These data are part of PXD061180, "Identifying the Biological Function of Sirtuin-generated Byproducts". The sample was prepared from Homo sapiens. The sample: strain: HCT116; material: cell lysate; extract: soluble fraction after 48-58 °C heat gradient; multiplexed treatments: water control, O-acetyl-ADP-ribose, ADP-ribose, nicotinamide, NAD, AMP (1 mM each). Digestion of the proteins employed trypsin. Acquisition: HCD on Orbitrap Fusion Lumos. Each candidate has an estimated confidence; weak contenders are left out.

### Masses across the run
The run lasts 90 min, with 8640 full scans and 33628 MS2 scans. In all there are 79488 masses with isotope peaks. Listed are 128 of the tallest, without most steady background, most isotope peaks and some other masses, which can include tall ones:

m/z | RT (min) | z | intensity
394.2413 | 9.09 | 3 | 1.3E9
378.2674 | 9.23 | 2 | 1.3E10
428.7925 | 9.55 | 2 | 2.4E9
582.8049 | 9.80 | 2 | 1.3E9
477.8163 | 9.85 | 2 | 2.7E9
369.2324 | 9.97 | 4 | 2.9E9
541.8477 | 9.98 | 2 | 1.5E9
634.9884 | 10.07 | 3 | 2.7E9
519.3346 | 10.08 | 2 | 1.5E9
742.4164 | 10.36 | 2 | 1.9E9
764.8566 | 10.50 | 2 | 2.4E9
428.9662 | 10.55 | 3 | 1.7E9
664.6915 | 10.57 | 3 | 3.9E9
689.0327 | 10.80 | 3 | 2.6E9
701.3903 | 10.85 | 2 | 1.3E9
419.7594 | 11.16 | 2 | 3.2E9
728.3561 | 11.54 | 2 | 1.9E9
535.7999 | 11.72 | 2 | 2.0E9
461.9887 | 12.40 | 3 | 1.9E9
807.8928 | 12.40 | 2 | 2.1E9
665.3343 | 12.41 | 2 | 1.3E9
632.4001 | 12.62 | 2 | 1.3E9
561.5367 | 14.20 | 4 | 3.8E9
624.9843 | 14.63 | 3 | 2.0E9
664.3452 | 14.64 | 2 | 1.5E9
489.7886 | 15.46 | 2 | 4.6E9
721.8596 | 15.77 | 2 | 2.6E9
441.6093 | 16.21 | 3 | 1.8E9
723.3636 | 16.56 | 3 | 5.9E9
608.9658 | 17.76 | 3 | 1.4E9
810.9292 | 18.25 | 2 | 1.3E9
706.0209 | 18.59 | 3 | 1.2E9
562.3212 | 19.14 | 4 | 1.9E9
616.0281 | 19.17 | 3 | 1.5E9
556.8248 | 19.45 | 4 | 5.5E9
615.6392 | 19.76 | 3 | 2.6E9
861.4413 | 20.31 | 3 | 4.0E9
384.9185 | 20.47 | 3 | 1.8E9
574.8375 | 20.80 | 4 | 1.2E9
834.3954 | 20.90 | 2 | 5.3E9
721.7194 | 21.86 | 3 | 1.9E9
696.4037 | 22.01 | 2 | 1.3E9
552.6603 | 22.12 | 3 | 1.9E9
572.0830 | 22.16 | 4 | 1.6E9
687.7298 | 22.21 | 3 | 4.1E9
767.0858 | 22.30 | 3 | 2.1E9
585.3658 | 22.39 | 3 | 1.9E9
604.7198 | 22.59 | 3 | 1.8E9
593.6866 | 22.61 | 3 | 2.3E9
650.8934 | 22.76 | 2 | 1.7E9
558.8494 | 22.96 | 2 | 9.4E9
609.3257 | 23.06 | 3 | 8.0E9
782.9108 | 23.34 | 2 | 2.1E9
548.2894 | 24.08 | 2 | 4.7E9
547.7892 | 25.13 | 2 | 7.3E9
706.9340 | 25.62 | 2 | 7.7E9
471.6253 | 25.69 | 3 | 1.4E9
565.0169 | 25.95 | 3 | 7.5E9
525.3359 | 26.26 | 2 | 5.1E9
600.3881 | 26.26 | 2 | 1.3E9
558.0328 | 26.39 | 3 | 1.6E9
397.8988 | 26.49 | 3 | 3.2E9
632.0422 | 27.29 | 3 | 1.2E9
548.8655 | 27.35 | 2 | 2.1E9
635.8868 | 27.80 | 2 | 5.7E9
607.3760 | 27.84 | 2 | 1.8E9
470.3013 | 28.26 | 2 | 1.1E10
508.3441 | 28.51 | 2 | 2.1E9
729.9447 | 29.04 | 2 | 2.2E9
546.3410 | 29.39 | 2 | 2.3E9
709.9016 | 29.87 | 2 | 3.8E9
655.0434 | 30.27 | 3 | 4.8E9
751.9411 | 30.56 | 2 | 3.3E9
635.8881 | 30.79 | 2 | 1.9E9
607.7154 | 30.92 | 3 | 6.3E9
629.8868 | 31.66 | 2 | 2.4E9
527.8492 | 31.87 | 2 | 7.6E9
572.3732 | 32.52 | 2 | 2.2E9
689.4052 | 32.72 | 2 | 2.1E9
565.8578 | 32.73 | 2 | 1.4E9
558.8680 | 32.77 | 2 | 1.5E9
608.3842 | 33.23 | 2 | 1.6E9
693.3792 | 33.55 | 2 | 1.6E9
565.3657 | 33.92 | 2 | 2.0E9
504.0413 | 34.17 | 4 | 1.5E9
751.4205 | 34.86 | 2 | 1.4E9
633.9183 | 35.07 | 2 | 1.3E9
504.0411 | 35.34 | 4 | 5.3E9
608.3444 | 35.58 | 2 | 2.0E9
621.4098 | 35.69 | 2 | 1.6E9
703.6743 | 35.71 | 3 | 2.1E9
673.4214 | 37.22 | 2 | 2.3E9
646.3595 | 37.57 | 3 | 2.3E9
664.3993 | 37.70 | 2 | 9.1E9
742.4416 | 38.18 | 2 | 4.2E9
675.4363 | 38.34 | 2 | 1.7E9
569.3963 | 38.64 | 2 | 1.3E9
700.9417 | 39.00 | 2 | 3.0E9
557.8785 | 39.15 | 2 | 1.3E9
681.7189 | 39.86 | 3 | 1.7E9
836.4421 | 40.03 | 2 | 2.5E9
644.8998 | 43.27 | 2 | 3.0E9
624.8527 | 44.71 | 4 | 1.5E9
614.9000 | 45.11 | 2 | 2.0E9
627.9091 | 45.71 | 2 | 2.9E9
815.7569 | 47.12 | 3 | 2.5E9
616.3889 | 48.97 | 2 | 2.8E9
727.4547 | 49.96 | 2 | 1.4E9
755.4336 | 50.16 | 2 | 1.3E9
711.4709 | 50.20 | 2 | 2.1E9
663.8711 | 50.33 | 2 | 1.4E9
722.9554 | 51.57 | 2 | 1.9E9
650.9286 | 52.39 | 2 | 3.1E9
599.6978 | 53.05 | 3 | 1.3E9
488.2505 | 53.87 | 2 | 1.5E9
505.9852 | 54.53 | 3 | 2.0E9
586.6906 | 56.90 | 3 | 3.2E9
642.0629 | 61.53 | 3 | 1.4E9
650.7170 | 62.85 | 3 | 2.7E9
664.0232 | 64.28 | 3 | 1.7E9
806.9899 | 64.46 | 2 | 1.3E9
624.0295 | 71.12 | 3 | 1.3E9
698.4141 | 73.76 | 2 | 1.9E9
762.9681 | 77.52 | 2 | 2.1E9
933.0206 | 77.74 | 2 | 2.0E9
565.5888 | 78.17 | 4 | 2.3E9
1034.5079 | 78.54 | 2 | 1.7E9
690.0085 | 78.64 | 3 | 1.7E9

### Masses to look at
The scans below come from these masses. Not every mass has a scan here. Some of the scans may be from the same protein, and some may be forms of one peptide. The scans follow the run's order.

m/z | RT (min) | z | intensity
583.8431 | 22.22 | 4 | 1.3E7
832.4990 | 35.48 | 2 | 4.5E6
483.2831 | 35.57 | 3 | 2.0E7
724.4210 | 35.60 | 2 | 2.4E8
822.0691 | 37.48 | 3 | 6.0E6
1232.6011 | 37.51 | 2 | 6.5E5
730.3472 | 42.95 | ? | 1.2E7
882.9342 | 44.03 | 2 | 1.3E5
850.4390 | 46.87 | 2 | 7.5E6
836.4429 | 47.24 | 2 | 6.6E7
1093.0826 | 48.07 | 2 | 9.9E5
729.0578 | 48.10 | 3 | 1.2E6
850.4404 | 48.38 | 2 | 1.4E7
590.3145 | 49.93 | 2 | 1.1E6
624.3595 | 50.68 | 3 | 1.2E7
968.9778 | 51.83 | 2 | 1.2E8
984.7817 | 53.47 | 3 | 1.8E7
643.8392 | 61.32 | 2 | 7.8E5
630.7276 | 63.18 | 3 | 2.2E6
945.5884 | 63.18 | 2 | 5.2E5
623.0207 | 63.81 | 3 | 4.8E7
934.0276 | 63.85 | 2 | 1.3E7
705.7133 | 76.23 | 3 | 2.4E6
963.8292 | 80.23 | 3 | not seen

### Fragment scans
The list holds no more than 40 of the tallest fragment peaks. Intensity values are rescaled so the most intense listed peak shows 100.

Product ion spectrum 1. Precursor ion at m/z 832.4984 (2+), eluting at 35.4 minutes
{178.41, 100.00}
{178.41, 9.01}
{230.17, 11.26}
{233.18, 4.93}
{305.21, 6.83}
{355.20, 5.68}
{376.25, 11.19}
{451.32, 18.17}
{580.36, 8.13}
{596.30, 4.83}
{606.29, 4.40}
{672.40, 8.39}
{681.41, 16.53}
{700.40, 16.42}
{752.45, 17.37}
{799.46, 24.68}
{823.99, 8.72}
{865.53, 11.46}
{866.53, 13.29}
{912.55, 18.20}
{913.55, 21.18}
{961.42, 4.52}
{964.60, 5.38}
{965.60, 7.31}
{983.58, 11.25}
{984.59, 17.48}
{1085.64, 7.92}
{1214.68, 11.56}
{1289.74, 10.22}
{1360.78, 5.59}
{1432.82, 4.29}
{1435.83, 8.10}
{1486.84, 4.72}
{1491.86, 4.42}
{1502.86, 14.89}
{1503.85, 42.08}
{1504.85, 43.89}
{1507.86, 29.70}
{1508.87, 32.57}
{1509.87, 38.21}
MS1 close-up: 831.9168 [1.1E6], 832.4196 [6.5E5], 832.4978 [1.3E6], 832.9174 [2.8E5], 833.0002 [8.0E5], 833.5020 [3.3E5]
Likeliest peptide: [TMTpro]-AAN[Ammonia-loss]GVVLATEK[TMTpro]
Match confidence: 70%
Interpreted peaks: 305.21: cleaved tag, 376.25: b1, 451.32: y1, 580.36: y2, 672.40: a5, 681.41: y3, 700.40: b5, 752.45: y4, 799.46: b6, 865.53: y5, 912.55: b7, 913.55: b7+i, 964.60: y6, 983.58: b8

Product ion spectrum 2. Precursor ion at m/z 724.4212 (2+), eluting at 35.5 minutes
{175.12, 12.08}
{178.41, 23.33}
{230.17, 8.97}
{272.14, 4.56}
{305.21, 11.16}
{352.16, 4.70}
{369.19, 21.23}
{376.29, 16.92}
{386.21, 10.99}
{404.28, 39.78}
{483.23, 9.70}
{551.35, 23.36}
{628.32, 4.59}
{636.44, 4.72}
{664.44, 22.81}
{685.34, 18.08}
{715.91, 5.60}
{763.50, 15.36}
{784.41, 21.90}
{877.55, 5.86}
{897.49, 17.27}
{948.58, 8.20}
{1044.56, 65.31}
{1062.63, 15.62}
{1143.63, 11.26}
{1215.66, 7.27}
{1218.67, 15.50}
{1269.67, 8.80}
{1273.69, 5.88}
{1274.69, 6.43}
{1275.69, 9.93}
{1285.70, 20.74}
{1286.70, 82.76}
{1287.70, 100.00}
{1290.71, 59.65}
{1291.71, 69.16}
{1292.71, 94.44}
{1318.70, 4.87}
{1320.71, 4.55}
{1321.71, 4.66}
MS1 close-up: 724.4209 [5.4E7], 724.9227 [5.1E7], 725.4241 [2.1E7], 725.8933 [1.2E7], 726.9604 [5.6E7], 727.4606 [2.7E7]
Likeliest peptide: [TMTpro]-VFIVGGANPNR
Match confidence: 99%
Interpreted peaks: 175.12: y1, 272.14: y2-NH3, 305.21: cleaved tag, 369.19: y3-NH3, 376.29: a1, 386.21: y3, 404.28: b1, 483.23: y4-NH3, 551.35: b2, 628.32: y6, 636.44: a3, 664.44: b3, 685.34: y7, 715.91: precursor-NH3^2, 763.50: b4, 784.41: y8, 877.55: b6, 897.49: y9, 948.58: b7, 1044.56: y10, 1062.63: b8

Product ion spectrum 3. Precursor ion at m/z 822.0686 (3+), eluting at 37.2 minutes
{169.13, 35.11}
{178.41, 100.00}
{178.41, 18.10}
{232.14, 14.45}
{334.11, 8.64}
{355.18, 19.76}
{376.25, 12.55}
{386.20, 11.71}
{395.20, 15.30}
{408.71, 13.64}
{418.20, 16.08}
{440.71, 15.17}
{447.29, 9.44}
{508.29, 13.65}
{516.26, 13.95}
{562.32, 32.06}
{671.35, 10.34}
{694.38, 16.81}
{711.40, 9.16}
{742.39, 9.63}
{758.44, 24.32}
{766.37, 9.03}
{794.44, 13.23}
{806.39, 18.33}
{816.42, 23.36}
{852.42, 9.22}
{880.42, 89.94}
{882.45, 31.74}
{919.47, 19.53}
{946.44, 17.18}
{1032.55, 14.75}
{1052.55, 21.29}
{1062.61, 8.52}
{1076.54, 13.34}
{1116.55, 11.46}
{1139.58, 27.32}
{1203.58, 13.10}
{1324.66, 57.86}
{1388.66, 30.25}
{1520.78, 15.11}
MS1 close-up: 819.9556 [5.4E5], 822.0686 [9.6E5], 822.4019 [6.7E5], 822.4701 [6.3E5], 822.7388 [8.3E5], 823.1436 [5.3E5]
Likeliest peptide: [TMTpro]-AADM[Oxidation]GNPVGQSGLGM[Oxidation]AYLYGR
Match confidence: 99%
Interpreted peaks: 232.14: y2, 334.11: int(ADM[Oxidation]), 376.25: b1, 386.20: int(QSGL), 395.20: y3, 447.29: b2, 508.29: y4, 562.32: b3, 671.35: y5, 742.39: y6, 766.37: b5, 816.42: b6-CH4SO, 852.42: a6, 880.42: b6, 882.45: y8-CH4SO, 946.44: y8, 1052.55: y10-CH4SO, 1076.54: b8, 1116.55: y10, 1139.58: y11-CH4SO, 1203.58: y11, 1324.66: y13-CH4SO, 1388.66: y13, 1520.78: y15-CH4SO

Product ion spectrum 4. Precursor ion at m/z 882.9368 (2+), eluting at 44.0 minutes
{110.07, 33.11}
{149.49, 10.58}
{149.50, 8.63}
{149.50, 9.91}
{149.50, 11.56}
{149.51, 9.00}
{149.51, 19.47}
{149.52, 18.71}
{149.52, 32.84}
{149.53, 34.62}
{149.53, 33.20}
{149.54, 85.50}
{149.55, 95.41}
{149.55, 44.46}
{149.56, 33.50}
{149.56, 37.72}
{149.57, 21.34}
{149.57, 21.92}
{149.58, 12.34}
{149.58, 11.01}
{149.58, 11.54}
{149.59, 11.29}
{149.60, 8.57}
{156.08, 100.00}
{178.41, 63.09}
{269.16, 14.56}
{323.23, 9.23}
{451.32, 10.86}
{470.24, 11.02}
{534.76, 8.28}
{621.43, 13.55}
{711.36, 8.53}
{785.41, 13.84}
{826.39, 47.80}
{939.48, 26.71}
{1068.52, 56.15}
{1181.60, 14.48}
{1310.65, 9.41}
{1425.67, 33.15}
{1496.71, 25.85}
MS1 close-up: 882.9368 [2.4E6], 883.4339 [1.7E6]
Likeliest peptide: [TMTpro]-YNEDLELEDAIH
Match confidence: 99%
Interpreted peaks: 110.07: imm(H), 156.08: y1, 269.16: y2, 470.24: y8^2, 711.36: b3, 826.39: b4, 939.48: b5, 1068.52: b6, 1181.60: b7, 1310.65: b8, 1425.67: b9, 1496.71: b10

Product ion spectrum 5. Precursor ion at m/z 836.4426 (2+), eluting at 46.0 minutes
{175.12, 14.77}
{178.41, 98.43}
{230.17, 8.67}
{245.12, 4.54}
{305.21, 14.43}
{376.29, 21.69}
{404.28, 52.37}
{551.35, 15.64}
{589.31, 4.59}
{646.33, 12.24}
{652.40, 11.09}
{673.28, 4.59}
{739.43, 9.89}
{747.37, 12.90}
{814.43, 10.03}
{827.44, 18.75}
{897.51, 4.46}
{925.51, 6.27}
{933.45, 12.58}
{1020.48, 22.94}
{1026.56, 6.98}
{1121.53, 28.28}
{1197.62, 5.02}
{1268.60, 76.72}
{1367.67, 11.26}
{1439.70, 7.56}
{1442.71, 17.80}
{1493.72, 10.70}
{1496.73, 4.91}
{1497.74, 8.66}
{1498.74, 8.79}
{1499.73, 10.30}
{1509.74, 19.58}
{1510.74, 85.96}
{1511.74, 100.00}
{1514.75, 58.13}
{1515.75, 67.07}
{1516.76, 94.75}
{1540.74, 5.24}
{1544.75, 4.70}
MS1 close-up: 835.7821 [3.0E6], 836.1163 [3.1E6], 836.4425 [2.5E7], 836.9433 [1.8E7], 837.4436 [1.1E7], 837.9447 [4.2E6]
Likeliest peptide: [TMTpro]-VFTSWTGGGAAASR
Match confidence: 99%
Interpreted peaks: 175.12: y1, 245.12: y2-NH3, 305.21: cleaved tag, 376.29: a1, 404.28: b1, 551.35: b2, 589.31: y7, 646.33: y8, 652.40: b3, 739.43: b4, 747.37: y9, 827.44: precursor-H2O^2, 897.51: a5, 925.51: b5, 933.45: y10, 1020.48: y11, 1026.56: b6, 1121.53: y12, 1197.62: b9, 1268.60: y13

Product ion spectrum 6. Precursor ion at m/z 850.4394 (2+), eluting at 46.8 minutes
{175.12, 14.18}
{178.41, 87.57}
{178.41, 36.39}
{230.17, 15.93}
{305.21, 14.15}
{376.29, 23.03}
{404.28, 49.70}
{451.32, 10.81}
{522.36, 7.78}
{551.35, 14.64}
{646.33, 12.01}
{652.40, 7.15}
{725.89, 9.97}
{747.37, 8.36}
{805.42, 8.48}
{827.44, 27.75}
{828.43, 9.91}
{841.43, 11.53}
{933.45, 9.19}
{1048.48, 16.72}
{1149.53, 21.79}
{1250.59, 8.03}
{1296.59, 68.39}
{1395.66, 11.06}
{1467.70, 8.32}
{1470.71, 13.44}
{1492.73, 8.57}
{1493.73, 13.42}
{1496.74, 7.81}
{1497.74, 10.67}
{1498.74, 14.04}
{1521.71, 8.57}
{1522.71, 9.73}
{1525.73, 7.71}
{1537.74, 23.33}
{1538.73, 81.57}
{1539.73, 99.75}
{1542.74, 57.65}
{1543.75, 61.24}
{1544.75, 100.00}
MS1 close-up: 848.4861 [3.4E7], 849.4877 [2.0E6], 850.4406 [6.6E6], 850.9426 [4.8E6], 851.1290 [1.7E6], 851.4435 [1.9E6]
Against scan 5, this peptide measures about 27.99 Da heavier. Recurring here: that scan's b1, b2, b3, y1, y8, y9 and y10. Moved by the same mass: scan 5's y11 to 1048.48, y12 to 1149.53, y13 to 1296.59.
Likeliest peptide: [TMTpro]-VFTS[Formyl]WTGGGAAASR
Match confidence: 90%
Interpreted peaks: 175.12: y1, 305.21: cleaved tag, 376.29: a1, 404.28: b1, 551.35: b2, 646.33: y8, 652.40: b3, 747.37: y9, 841.43: precursor-H2O^2, 933.45: y10, 1048.48: y11, 1149.53: y12, 1296.59: y13

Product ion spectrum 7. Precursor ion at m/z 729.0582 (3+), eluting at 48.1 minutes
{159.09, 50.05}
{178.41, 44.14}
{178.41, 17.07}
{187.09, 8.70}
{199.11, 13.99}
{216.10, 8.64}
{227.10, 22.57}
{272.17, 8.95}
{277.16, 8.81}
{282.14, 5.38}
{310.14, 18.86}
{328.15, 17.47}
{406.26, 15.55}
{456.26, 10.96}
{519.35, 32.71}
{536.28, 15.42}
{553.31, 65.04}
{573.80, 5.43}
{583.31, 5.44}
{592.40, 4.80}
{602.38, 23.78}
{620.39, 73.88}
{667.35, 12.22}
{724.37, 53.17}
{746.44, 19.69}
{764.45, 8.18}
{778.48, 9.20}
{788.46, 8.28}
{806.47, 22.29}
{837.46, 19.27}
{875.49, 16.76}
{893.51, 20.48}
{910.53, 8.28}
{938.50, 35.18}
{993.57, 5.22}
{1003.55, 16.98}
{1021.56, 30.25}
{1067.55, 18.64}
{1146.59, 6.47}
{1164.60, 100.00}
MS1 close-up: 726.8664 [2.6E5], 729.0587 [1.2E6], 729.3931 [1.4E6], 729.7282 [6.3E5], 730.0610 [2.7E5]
Likeliest peptide: [TMTpro]-TLTWSQPETLGNPPSPR
Match confidence: 99%
Interpreted peaks: 159.09: imm(W), 199.11: int(PE-CO), 216.10: int(SQ), 227.10: int(PE), 272.17: y2, 277.16: y5^2, 282.14: int(PPS), 310.14: int(PET-H2O), 328.15: int(PET), 406.26: b1, 456.26: y4, 519.35: b2, 536.28: y5-NH3, 553.31: y5, 573.80: y11-H2O^2, 592.40: a3, 602.38: b3-H2O, 620.39: b3, 667.35: y6, 724.37: y7, 778.48: a4, 788.46: b4-H2O, 806.47: b4, 837.46: y8, 875.49: b5-H2O, 893.51: b5, 938.50: y9, 993.57: a6, 1003.55: b6-H2O, 1021.56: b6, 1067.55: y10, 1146.59: y11-H2O, 1164.60: y11

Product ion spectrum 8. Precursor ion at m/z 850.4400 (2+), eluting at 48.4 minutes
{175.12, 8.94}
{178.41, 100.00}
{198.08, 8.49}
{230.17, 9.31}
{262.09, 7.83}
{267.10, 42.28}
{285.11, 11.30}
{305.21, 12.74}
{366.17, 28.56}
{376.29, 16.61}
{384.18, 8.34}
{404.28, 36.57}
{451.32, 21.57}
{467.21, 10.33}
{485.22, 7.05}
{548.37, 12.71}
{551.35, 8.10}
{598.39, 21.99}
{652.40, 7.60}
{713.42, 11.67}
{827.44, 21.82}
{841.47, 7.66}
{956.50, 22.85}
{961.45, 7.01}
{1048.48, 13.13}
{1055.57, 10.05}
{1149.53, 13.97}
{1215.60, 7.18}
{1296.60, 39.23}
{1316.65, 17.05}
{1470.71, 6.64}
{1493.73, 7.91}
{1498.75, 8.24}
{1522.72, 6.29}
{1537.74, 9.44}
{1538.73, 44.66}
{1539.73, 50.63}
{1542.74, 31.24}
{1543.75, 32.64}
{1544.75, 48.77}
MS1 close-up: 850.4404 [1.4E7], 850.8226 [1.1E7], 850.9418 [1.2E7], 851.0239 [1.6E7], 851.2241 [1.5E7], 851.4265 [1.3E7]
Likeliest peptide: [TMTpro]-VFTSWTGGGAAAS[Formyl]R
Match confidence: 20%
Other possibilities: [TMTpro]-VFTSWT[Formyl]GGGAAASR - 15%
Same sequence; the site is what is uncertain.
Interpreted peaks, taking the likeliest candidate: 175.12: y1, 305.21: cleaved tag, 376.29: a1, 404.28: b1, 551.35: b2, 652.40: b3, 961.45: y10, 1048.48: y11, 1149.53: y12, 1296.60: y13

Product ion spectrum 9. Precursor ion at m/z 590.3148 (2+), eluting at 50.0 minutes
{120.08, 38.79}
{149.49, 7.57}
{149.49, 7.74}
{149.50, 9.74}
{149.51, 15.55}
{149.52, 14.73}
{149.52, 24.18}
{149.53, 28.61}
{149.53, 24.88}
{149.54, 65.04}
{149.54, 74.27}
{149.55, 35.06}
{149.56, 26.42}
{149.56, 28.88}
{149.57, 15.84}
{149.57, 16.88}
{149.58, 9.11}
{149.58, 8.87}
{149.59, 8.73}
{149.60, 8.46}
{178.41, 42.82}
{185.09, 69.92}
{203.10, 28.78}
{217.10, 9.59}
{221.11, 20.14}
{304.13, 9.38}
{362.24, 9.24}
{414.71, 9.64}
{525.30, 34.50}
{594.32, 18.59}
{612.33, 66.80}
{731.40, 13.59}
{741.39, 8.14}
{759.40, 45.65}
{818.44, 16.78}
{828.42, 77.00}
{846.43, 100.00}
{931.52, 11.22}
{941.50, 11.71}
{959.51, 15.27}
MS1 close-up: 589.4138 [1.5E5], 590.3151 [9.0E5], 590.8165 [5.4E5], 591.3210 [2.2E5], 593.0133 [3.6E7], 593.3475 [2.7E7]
Likeliest peptide: [TMTpro]-GYSFSLTT
Match confidence: 99%
Interpreted peaks: 120.08: imm(F), 203.10: y2-H2O, 221.11: y2, 362.24: b1, 525.30: b2, 594.32: b3-H2O, 612.33: b3, 731.40: a4, 741.39: b4-H2O, 759.40: b4, 818.44: a5, 828.42: b5-H2O, 846.43: b5, 931.52: a6, 941.50: b6-H2O, 959.51: b6

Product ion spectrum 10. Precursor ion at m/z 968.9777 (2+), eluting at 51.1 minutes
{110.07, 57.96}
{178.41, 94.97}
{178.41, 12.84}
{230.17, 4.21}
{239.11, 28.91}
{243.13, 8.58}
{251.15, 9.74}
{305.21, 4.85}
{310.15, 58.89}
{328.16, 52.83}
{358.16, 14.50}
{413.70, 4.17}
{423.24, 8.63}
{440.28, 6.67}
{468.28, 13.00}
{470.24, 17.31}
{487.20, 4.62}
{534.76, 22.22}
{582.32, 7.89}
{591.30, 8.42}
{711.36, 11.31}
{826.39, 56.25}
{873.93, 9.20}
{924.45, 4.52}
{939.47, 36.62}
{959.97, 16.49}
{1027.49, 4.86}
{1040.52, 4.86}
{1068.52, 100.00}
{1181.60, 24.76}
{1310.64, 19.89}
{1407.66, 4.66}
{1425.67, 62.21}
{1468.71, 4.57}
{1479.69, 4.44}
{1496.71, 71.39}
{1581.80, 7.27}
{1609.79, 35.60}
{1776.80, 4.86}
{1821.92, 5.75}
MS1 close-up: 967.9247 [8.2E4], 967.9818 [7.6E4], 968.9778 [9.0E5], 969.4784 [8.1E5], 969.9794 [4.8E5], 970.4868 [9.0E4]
Relative to scan 4, the neutral mass is about 172.08 Da heavier. Shared peaks include scan 4's b3, b4, b5, b6, b7, b8, b9 and b10. Shifted by that mass: scan 4's y1 to 328.16 (y3 here).
Likeliest peptide: [TMTpro]-YNEDLELEDAIHTA
Match confidence: 99%
Interpreted peaks: 110.07: imm(H), 239.11: int(HT), 243.13: int(LE), 251.15: int(IH), 305.21: cleaved tag, 310.15: y3-H2O, 328.16: y3, 358.16: int(EDL), 423.24: y4-H2O, 440.28: a1, 468.28: b1, 487.20: int(EDLE), 582.32: b2, 711.36: b3, 826.39: b4, 873.93: b12^2, 924.45: b13^2, 939.47: b5, 959.97: precursor-H2O^2, 1040.52: a6, 1068.52: b6, 1181.60: b7, 1310.64: b8, 1407.66: b9-H2O, 1425.67: b9, 1468.71: a10, 1479.69: b10-NH3, 1496.71: b10, 1581.80: a11, 1609.79: b11

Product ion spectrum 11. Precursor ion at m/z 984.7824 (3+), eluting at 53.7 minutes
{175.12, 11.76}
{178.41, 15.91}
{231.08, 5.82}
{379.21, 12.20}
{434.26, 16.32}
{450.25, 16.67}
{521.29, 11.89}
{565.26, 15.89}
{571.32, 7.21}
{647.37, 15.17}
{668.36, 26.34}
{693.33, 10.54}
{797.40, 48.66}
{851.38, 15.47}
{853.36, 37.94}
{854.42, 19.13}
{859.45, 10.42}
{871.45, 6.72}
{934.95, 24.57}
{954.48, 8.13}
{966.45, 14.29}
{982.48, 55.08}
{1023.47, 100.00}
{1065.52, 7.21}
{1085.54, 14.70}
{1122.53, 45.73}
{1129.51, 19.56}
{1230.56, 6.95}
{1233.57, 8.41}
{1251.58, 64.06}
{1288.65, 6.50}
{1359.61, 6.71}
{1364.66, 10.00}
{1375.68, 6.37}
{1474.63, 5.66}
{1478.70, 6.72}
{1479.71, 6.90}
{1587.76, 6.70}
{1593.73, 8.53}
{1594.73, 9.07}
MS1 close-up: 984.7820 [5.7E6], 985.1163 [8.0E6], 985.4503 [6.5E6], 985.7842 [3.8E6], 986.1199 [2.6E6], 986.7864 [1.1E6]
Likeliest peptide: [TMTpro]-ESFEGQM[Oxidation]TEDNIEVGIC[Carbamidomethyl]NEAGFR
Match confidence: 99%
Interpreted peaks: 175.12: y1, 379.21: y3, 434.26: b1, 450.25: y4, 521.29: b2, 668.36: b3, 693.33: y6, 797.40: b4, 853.36: y7, 854.42: b5, 954.48: a6, 966.45: y8, 982.48: b6, 1023.47: y9, 1065.52: b7-CH4SO, 1122.53: y10, 1129.51: b7, 1230.56: b8, 1233.57: y11-H2O, 1251.58: y11, 1359.61: b9, 1364.66: y12, 1474.63: b10, 1478.70: y13, 1479.71: y13+i, 1593.73: y14, 1594.73: y14+i

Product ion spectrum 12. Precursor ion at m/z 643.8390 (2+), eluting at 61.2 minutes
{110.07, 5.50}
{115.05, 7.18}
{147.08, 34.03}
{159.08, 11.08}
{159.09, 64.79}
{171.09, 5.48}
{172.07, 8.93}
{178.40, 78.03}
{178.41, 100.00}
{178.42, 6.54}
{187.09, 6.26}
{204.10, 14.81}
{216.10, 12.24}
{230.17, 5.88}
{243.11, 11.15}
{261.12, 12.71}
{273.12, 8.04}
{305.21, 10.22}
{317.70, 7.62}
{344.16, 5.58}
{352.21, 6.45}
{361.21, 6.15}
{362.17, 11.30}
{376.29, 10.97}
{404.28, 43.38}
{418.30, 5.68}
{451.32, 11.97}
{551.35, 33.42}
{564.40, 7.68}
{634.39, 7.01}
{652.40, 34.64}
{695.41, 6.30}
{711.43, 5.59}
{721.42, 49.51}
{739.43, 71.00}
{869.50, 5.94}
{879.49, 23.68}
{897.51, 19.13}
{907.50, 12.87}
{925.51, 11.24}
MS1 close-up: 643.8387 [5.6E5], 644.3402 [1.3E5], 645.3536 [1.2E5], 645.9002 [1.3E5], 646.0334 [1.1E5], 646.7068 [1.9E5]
Compared with scan 5, the neutral mass is about 385.21 Da lighter. The peaks in common include that scan's b1, b2, b3, b4 and b5. Moved by the same mass: scan 5's y7 to 204.10 (y3 here), y8 to 261.12 (y4 here), y9 to 362.17 (y5 here).
Likeliest peptide: [TMTpro]-VFTSWTGGGA
Match confidence: 99%
Interpreted peaks: 115.05: int(GG), 147.08: y2, 159.08: int(TG), 159.09: imm(W), 172.07: int(GGG), 204.10: y3, 216.10: int(TGG), 243.11: y4-H2O, 261.12: y4, 273.12: int(TGGG), 305.21: cleaved tag, 344.16: y5-H2O, 362.17: y5, 376.29: a1, 404.28: b1, 551.35: b2, 634.39: b3-H2O, 652.40: b3, 711.43: a4, 721.42: b4-H2O, 739.43: b4, 907.50: b5-H2O, 925.51: b5

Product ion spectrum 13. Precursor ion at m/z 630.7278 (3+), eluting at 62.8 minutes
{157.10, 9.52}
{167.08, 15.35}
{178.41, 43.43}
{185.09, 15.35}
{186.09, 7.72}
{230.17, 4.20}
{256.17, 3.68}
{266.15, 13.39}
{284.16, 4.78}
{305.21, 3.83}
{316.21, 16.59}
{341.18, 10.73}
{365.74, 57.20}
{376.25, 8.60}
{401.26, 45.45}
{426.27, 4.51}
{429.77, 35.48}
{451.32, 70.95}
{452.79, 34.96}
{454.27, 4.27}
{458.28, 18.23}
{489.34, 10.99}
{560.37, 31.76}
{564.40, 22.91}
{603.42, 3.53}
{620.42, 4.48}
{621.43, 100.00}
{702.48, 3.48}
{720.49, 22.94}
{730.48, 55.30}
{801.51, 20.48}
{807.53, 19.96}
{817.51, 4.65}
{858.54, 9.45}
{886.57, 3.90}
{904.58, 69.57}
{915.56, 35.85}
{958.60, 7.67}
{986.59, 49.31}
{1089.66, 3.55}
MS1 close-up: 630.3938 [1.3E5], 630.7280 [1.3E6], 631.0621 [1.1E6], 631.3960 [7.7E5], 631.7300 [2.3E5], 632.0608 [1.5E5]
Likeliest peptide: [TMTpro]-ALAAVAGGAPSVGIK[TMTpro]
Match confidence: 99%
Interpreted peaks: 157.10: int(VG), 167.08: int(PS-H2O), 185.09: int(PS), 186.09: int(AGG), 256.17: int(LAA), 266.15: int(PSV-H2O), 284.16: int(PSV), 305.21: cleaved tag, 341.18: int(PSVG), 376.25: b1, 451.32: y1, 452.79: y6^2, 454.27: int(PSVGI), 489.34: b2, 560.37: b3, 564.40: y2, 603.42: y3-H2O, 621.43: y3, 702.48: y4-H2O, 720.49: y4, 730.48: b5, 801.51: b6, 807.53: y5, 858.54: b7, 886.57: y6-H2O, 904.58: y6, 915.56: b8, 958.60: a9, 986.59: b9, 1089.66: y9

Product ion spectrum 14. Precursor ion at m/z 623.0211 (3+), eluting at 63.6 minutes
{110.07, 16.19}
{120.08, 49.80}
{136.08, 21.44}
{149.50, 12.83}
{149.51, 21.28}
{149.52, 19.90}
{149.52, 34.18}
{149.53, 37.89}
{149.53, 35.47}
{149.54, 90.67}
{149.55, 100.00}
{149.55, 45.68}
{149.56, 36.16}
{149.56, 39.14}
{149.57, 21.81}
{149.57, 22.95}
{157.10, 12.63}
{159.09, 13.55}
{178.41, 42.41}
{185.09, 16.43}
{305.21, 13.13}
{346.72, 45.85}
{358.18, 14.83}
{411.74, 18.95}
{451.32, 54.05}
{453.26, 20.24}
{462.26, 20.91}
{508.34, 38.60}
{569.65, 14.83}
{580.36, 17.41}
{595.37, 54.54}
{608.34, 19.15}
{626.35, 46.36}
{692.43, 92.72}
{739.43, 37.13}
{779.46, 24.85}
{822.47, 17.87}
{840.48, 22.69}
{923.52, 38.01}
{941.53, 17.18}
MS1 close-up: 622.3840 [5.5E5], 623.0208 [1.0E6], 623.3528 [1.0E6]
Likeliest peptide: [TMTpro]-SFSLTTFSPSGK[TMTpro]
Match confidence: 99%
Interpreted peaks: 120.08: imm(F), 157.10: int(SP-CO), 185.09: int(SP), 305.21: cleaved tag, 346.72: y4^2, 451.32: y1, 508.34: y2, 595.37: y3, 608.34: b3-H2O, 626.35: b3, 692.43: y4, 739.43: b4, 779.46: y5, 822.47: b5-H2O, 840.48: b5, 923.52: b6-H2O, 941.53: b6

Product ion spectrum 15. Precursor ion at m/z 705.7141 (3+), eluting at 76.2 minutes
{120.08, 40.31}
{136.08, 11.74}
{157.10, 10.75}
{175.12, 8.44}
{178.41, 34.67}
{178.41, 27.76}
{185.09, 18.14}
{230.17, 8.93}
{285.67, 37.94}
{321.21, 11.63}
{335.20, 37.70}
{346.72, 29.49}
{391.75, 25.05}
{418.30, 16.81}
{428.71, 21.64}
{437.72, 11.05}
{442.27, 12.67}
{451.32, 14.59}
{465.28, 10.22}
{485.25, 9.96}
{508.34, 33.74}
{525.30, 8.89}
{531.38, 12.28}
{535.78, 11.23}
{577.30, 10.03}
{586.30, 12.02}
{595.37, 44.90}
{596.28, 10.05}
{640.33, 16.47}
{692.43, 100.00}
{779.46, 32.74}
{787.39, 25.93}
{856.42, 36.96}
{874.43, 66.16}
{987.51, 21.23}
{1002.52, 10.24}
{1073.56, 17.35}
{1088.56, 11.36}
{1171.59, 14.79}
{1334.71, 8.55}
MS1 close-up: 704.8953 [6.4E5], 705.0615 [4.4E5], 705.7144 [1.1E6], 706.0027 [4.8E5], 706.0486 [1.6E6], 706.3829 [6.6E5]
Relative to scan 14, this peptide measures about 248.08 Da heavier. The peaks in common include that scan's y1, y2, y3, y4, y4^2 and y5. Moved by the same mass: that scan's b3 to 874.43 (b5 here), b4 to 987.51 (b6 here), b5 to 1088.56 (b7 here).
Likeliest peptide: [TMTpro]-GYS[Formyl]FSLTTFSPSGK[TMTpro]
Match confidence: 90%
Interpreted peaks: 120.08: imm(F), 136.08: imm(Y), 157.10: int(SP-CO), 185.09: int(SP), 346.72: y4^2, 451.32: y1, 508.34: y2, 525.30: b2, 595.37: y3, 640.33: b3, 692.43: y4, 779.46: y5, 787.39: b4, 856.42: b5-H2O, 874.43: b5, 987.51: b6, 1088.56: b7, 1171.59: b8-H2O

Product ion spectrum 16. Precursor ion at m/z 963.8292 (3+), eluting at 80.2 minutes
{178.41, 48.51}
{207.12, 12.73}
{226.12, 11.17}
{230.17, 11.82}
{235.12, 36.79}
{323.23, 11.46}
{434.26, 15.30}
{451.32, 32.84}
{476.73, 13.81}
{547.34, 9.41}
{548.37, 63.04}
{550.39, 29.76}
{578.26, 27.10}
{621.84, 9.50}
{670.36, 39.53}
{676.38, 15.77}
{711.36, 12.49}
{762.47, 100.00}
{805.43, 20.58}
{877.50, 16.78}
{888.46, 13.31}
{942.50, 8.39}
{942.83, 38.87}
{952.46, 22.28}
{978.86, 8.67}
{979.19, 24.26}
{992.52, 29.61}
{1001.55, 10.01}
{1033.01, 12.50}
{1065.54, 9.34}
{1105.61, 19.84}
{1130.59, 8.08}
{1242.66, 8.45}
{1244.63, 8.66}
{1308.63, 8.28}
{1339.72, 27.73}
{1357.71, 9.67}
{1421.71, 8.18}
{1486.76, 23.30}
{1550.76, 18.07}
Likeliest peptide: [TMTpro]-ELEEM[Oxidation]IENLEPHIDDPDVK[TMTpro]
Match confidence: 99%
Interpreted peaks: 207.12: int(PH-CO), 235.12: int(PH), 434.26: b1, 451.32: y1, 547.34: b2, 550.39: y2, 578.26: int(PHIDD), 621.84: y8^2, 670.36: y9^2, 676.38: b3, 762.47: y4, 805.43: b4, 877.50: y5, 888.46: b5-CH4SO, 942.50: precursor-CH4SO^3, 952.46: b5, 992.52: y6, 1001.55: b6-CH4SO, 1065.54: b6, 1105.61: y7, 1130.59: b7-CH4SO, 1242.66: y8, 1244.63: b8-CH4SO, 1308.63: b8, 1339.72: y9, 1357.71: b9-CH4SO, 1421.71: b9, 1486.76: b10-CH4SO, 1550.76: b10

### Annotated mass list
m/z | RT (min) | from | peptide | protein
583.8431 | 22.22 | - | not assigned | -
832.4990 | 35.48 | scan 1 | [TMTpro]-AAN[Ammonia-loss]GVVLATEK[TMTpro] (uncertain) | PSMA2, if the peptide is right
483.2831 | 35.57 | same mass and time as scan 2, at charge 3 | [TMTpro]-VFIVGGANPNR | RABEPK
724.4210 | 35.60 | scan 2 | [TMTpro]-VFIVGGANPNR | RABEPK
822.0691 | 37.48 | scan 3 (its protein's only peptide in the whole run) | [TMTpro]-AADM[Oxidation]GNPVGQSGLGM[Oxidation]AYLYGR | SEL1L (rests on one peptide)
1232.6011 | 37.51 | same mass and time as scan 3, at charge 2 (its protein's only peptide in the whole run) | [TMTpro]-AADM[Oxidation]GNPVGQSGLGM[Oxidation]AYLYGR | SEL1L (rests on one peptide)
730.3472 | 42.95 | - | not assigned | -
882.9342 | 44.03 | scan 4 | [TMTpro]-YNEDLELEDAIH | PSMA2
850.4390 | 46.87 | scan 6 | [TMTpro]-VFTS[Formyl]WTGGGAAASR | Protease 1 (P15636) of Achromobacter lyticus, a contaminant
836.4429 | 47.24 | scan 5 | [TMTpro]-VFTSWTGGGAAASR | Protease 1 (P15636) of Achromobacter lyticus, a contaminant
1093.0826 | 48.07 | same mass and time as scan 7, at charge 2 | [TMTpro]-TLTWSQPETLGNPPSPR | RABEPK
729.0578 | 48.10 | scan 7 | [TMTpro]-TLTWSQPETLGNPPSPR | RABEPK
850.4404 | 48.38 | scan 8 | [TMTpro]-VFTSWTGGGAAAS[Formyl]R (only a guess) | Protease 1 (P15636) of Achromobacter lyticus, a contaminant, if the peptide is right
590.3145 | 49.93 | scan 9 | [TMTpro]-GYSFSLTT | PSMA2
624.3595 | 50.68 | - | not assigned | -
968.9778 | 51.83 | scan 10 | [TMTpro]-YNEDLELEDAIHTA | PSMA2
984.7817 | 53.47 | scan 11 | [TMTpro]-ESFEGQM[Oxidation]TEDNIEVGIC[Carbamidomethyl]NEAGFR | PSMA2
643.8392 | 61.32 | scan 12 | [TMTpro]-VFTSWTGGGA | Protease 1 (P15636) of Achromobacter lyticus, a contaminant
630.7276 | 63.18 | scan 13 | [TMTpro]-ALAAVAGGAPSVGIK[TMTpro] | PSMA2
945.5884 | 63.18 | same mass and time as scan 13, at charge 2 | [TMTpro]-ALAAVAGGAPSVGIK[TMTpro] | PSMA2
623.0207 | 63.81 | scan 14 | [TMTpro]-SFSLTTFSPSGK[TMTpro] | PSMA2
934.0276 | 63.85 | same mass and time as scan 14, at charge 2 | [TMTpro]-SFSLTTFSPSGK[TMTpro] | PSMA2
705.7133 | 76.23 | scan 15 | [TMTpro]-GYS[Formyl]FSLTTFSPSGK[TMTpro] | PSMA2
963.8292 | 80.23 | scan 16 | [TMTpro]-ELEEM[Oxidation]IENLEPHIDDPDVK[TMTpro] | PPP4R1

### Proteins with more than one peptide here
- Scans 2 and 7: 2 peptides of Rab9 effector protein with kelch motifs (RABEPK, Q7Z6M1). These scans cover residues 50-60 and 177-193 of its 372 residues.
- Scans 4, 9, 10, 11, 13, 14 and 15: 7 peptides of Proteasome subunit alpha type-2 (PSMA2, P25787). These scans cover residues 5-18, 25-39, 178-191 and 197-219 of its 234 residues. Scan 1 may belong here too.
- Scans 5, 6 and 12: 2 peptides of Protease 1 (P15636, Achromobacter lyticus), a common contaminant. These scans cover residues 435-448 of its 653 residues. Scan 8 may belong here too.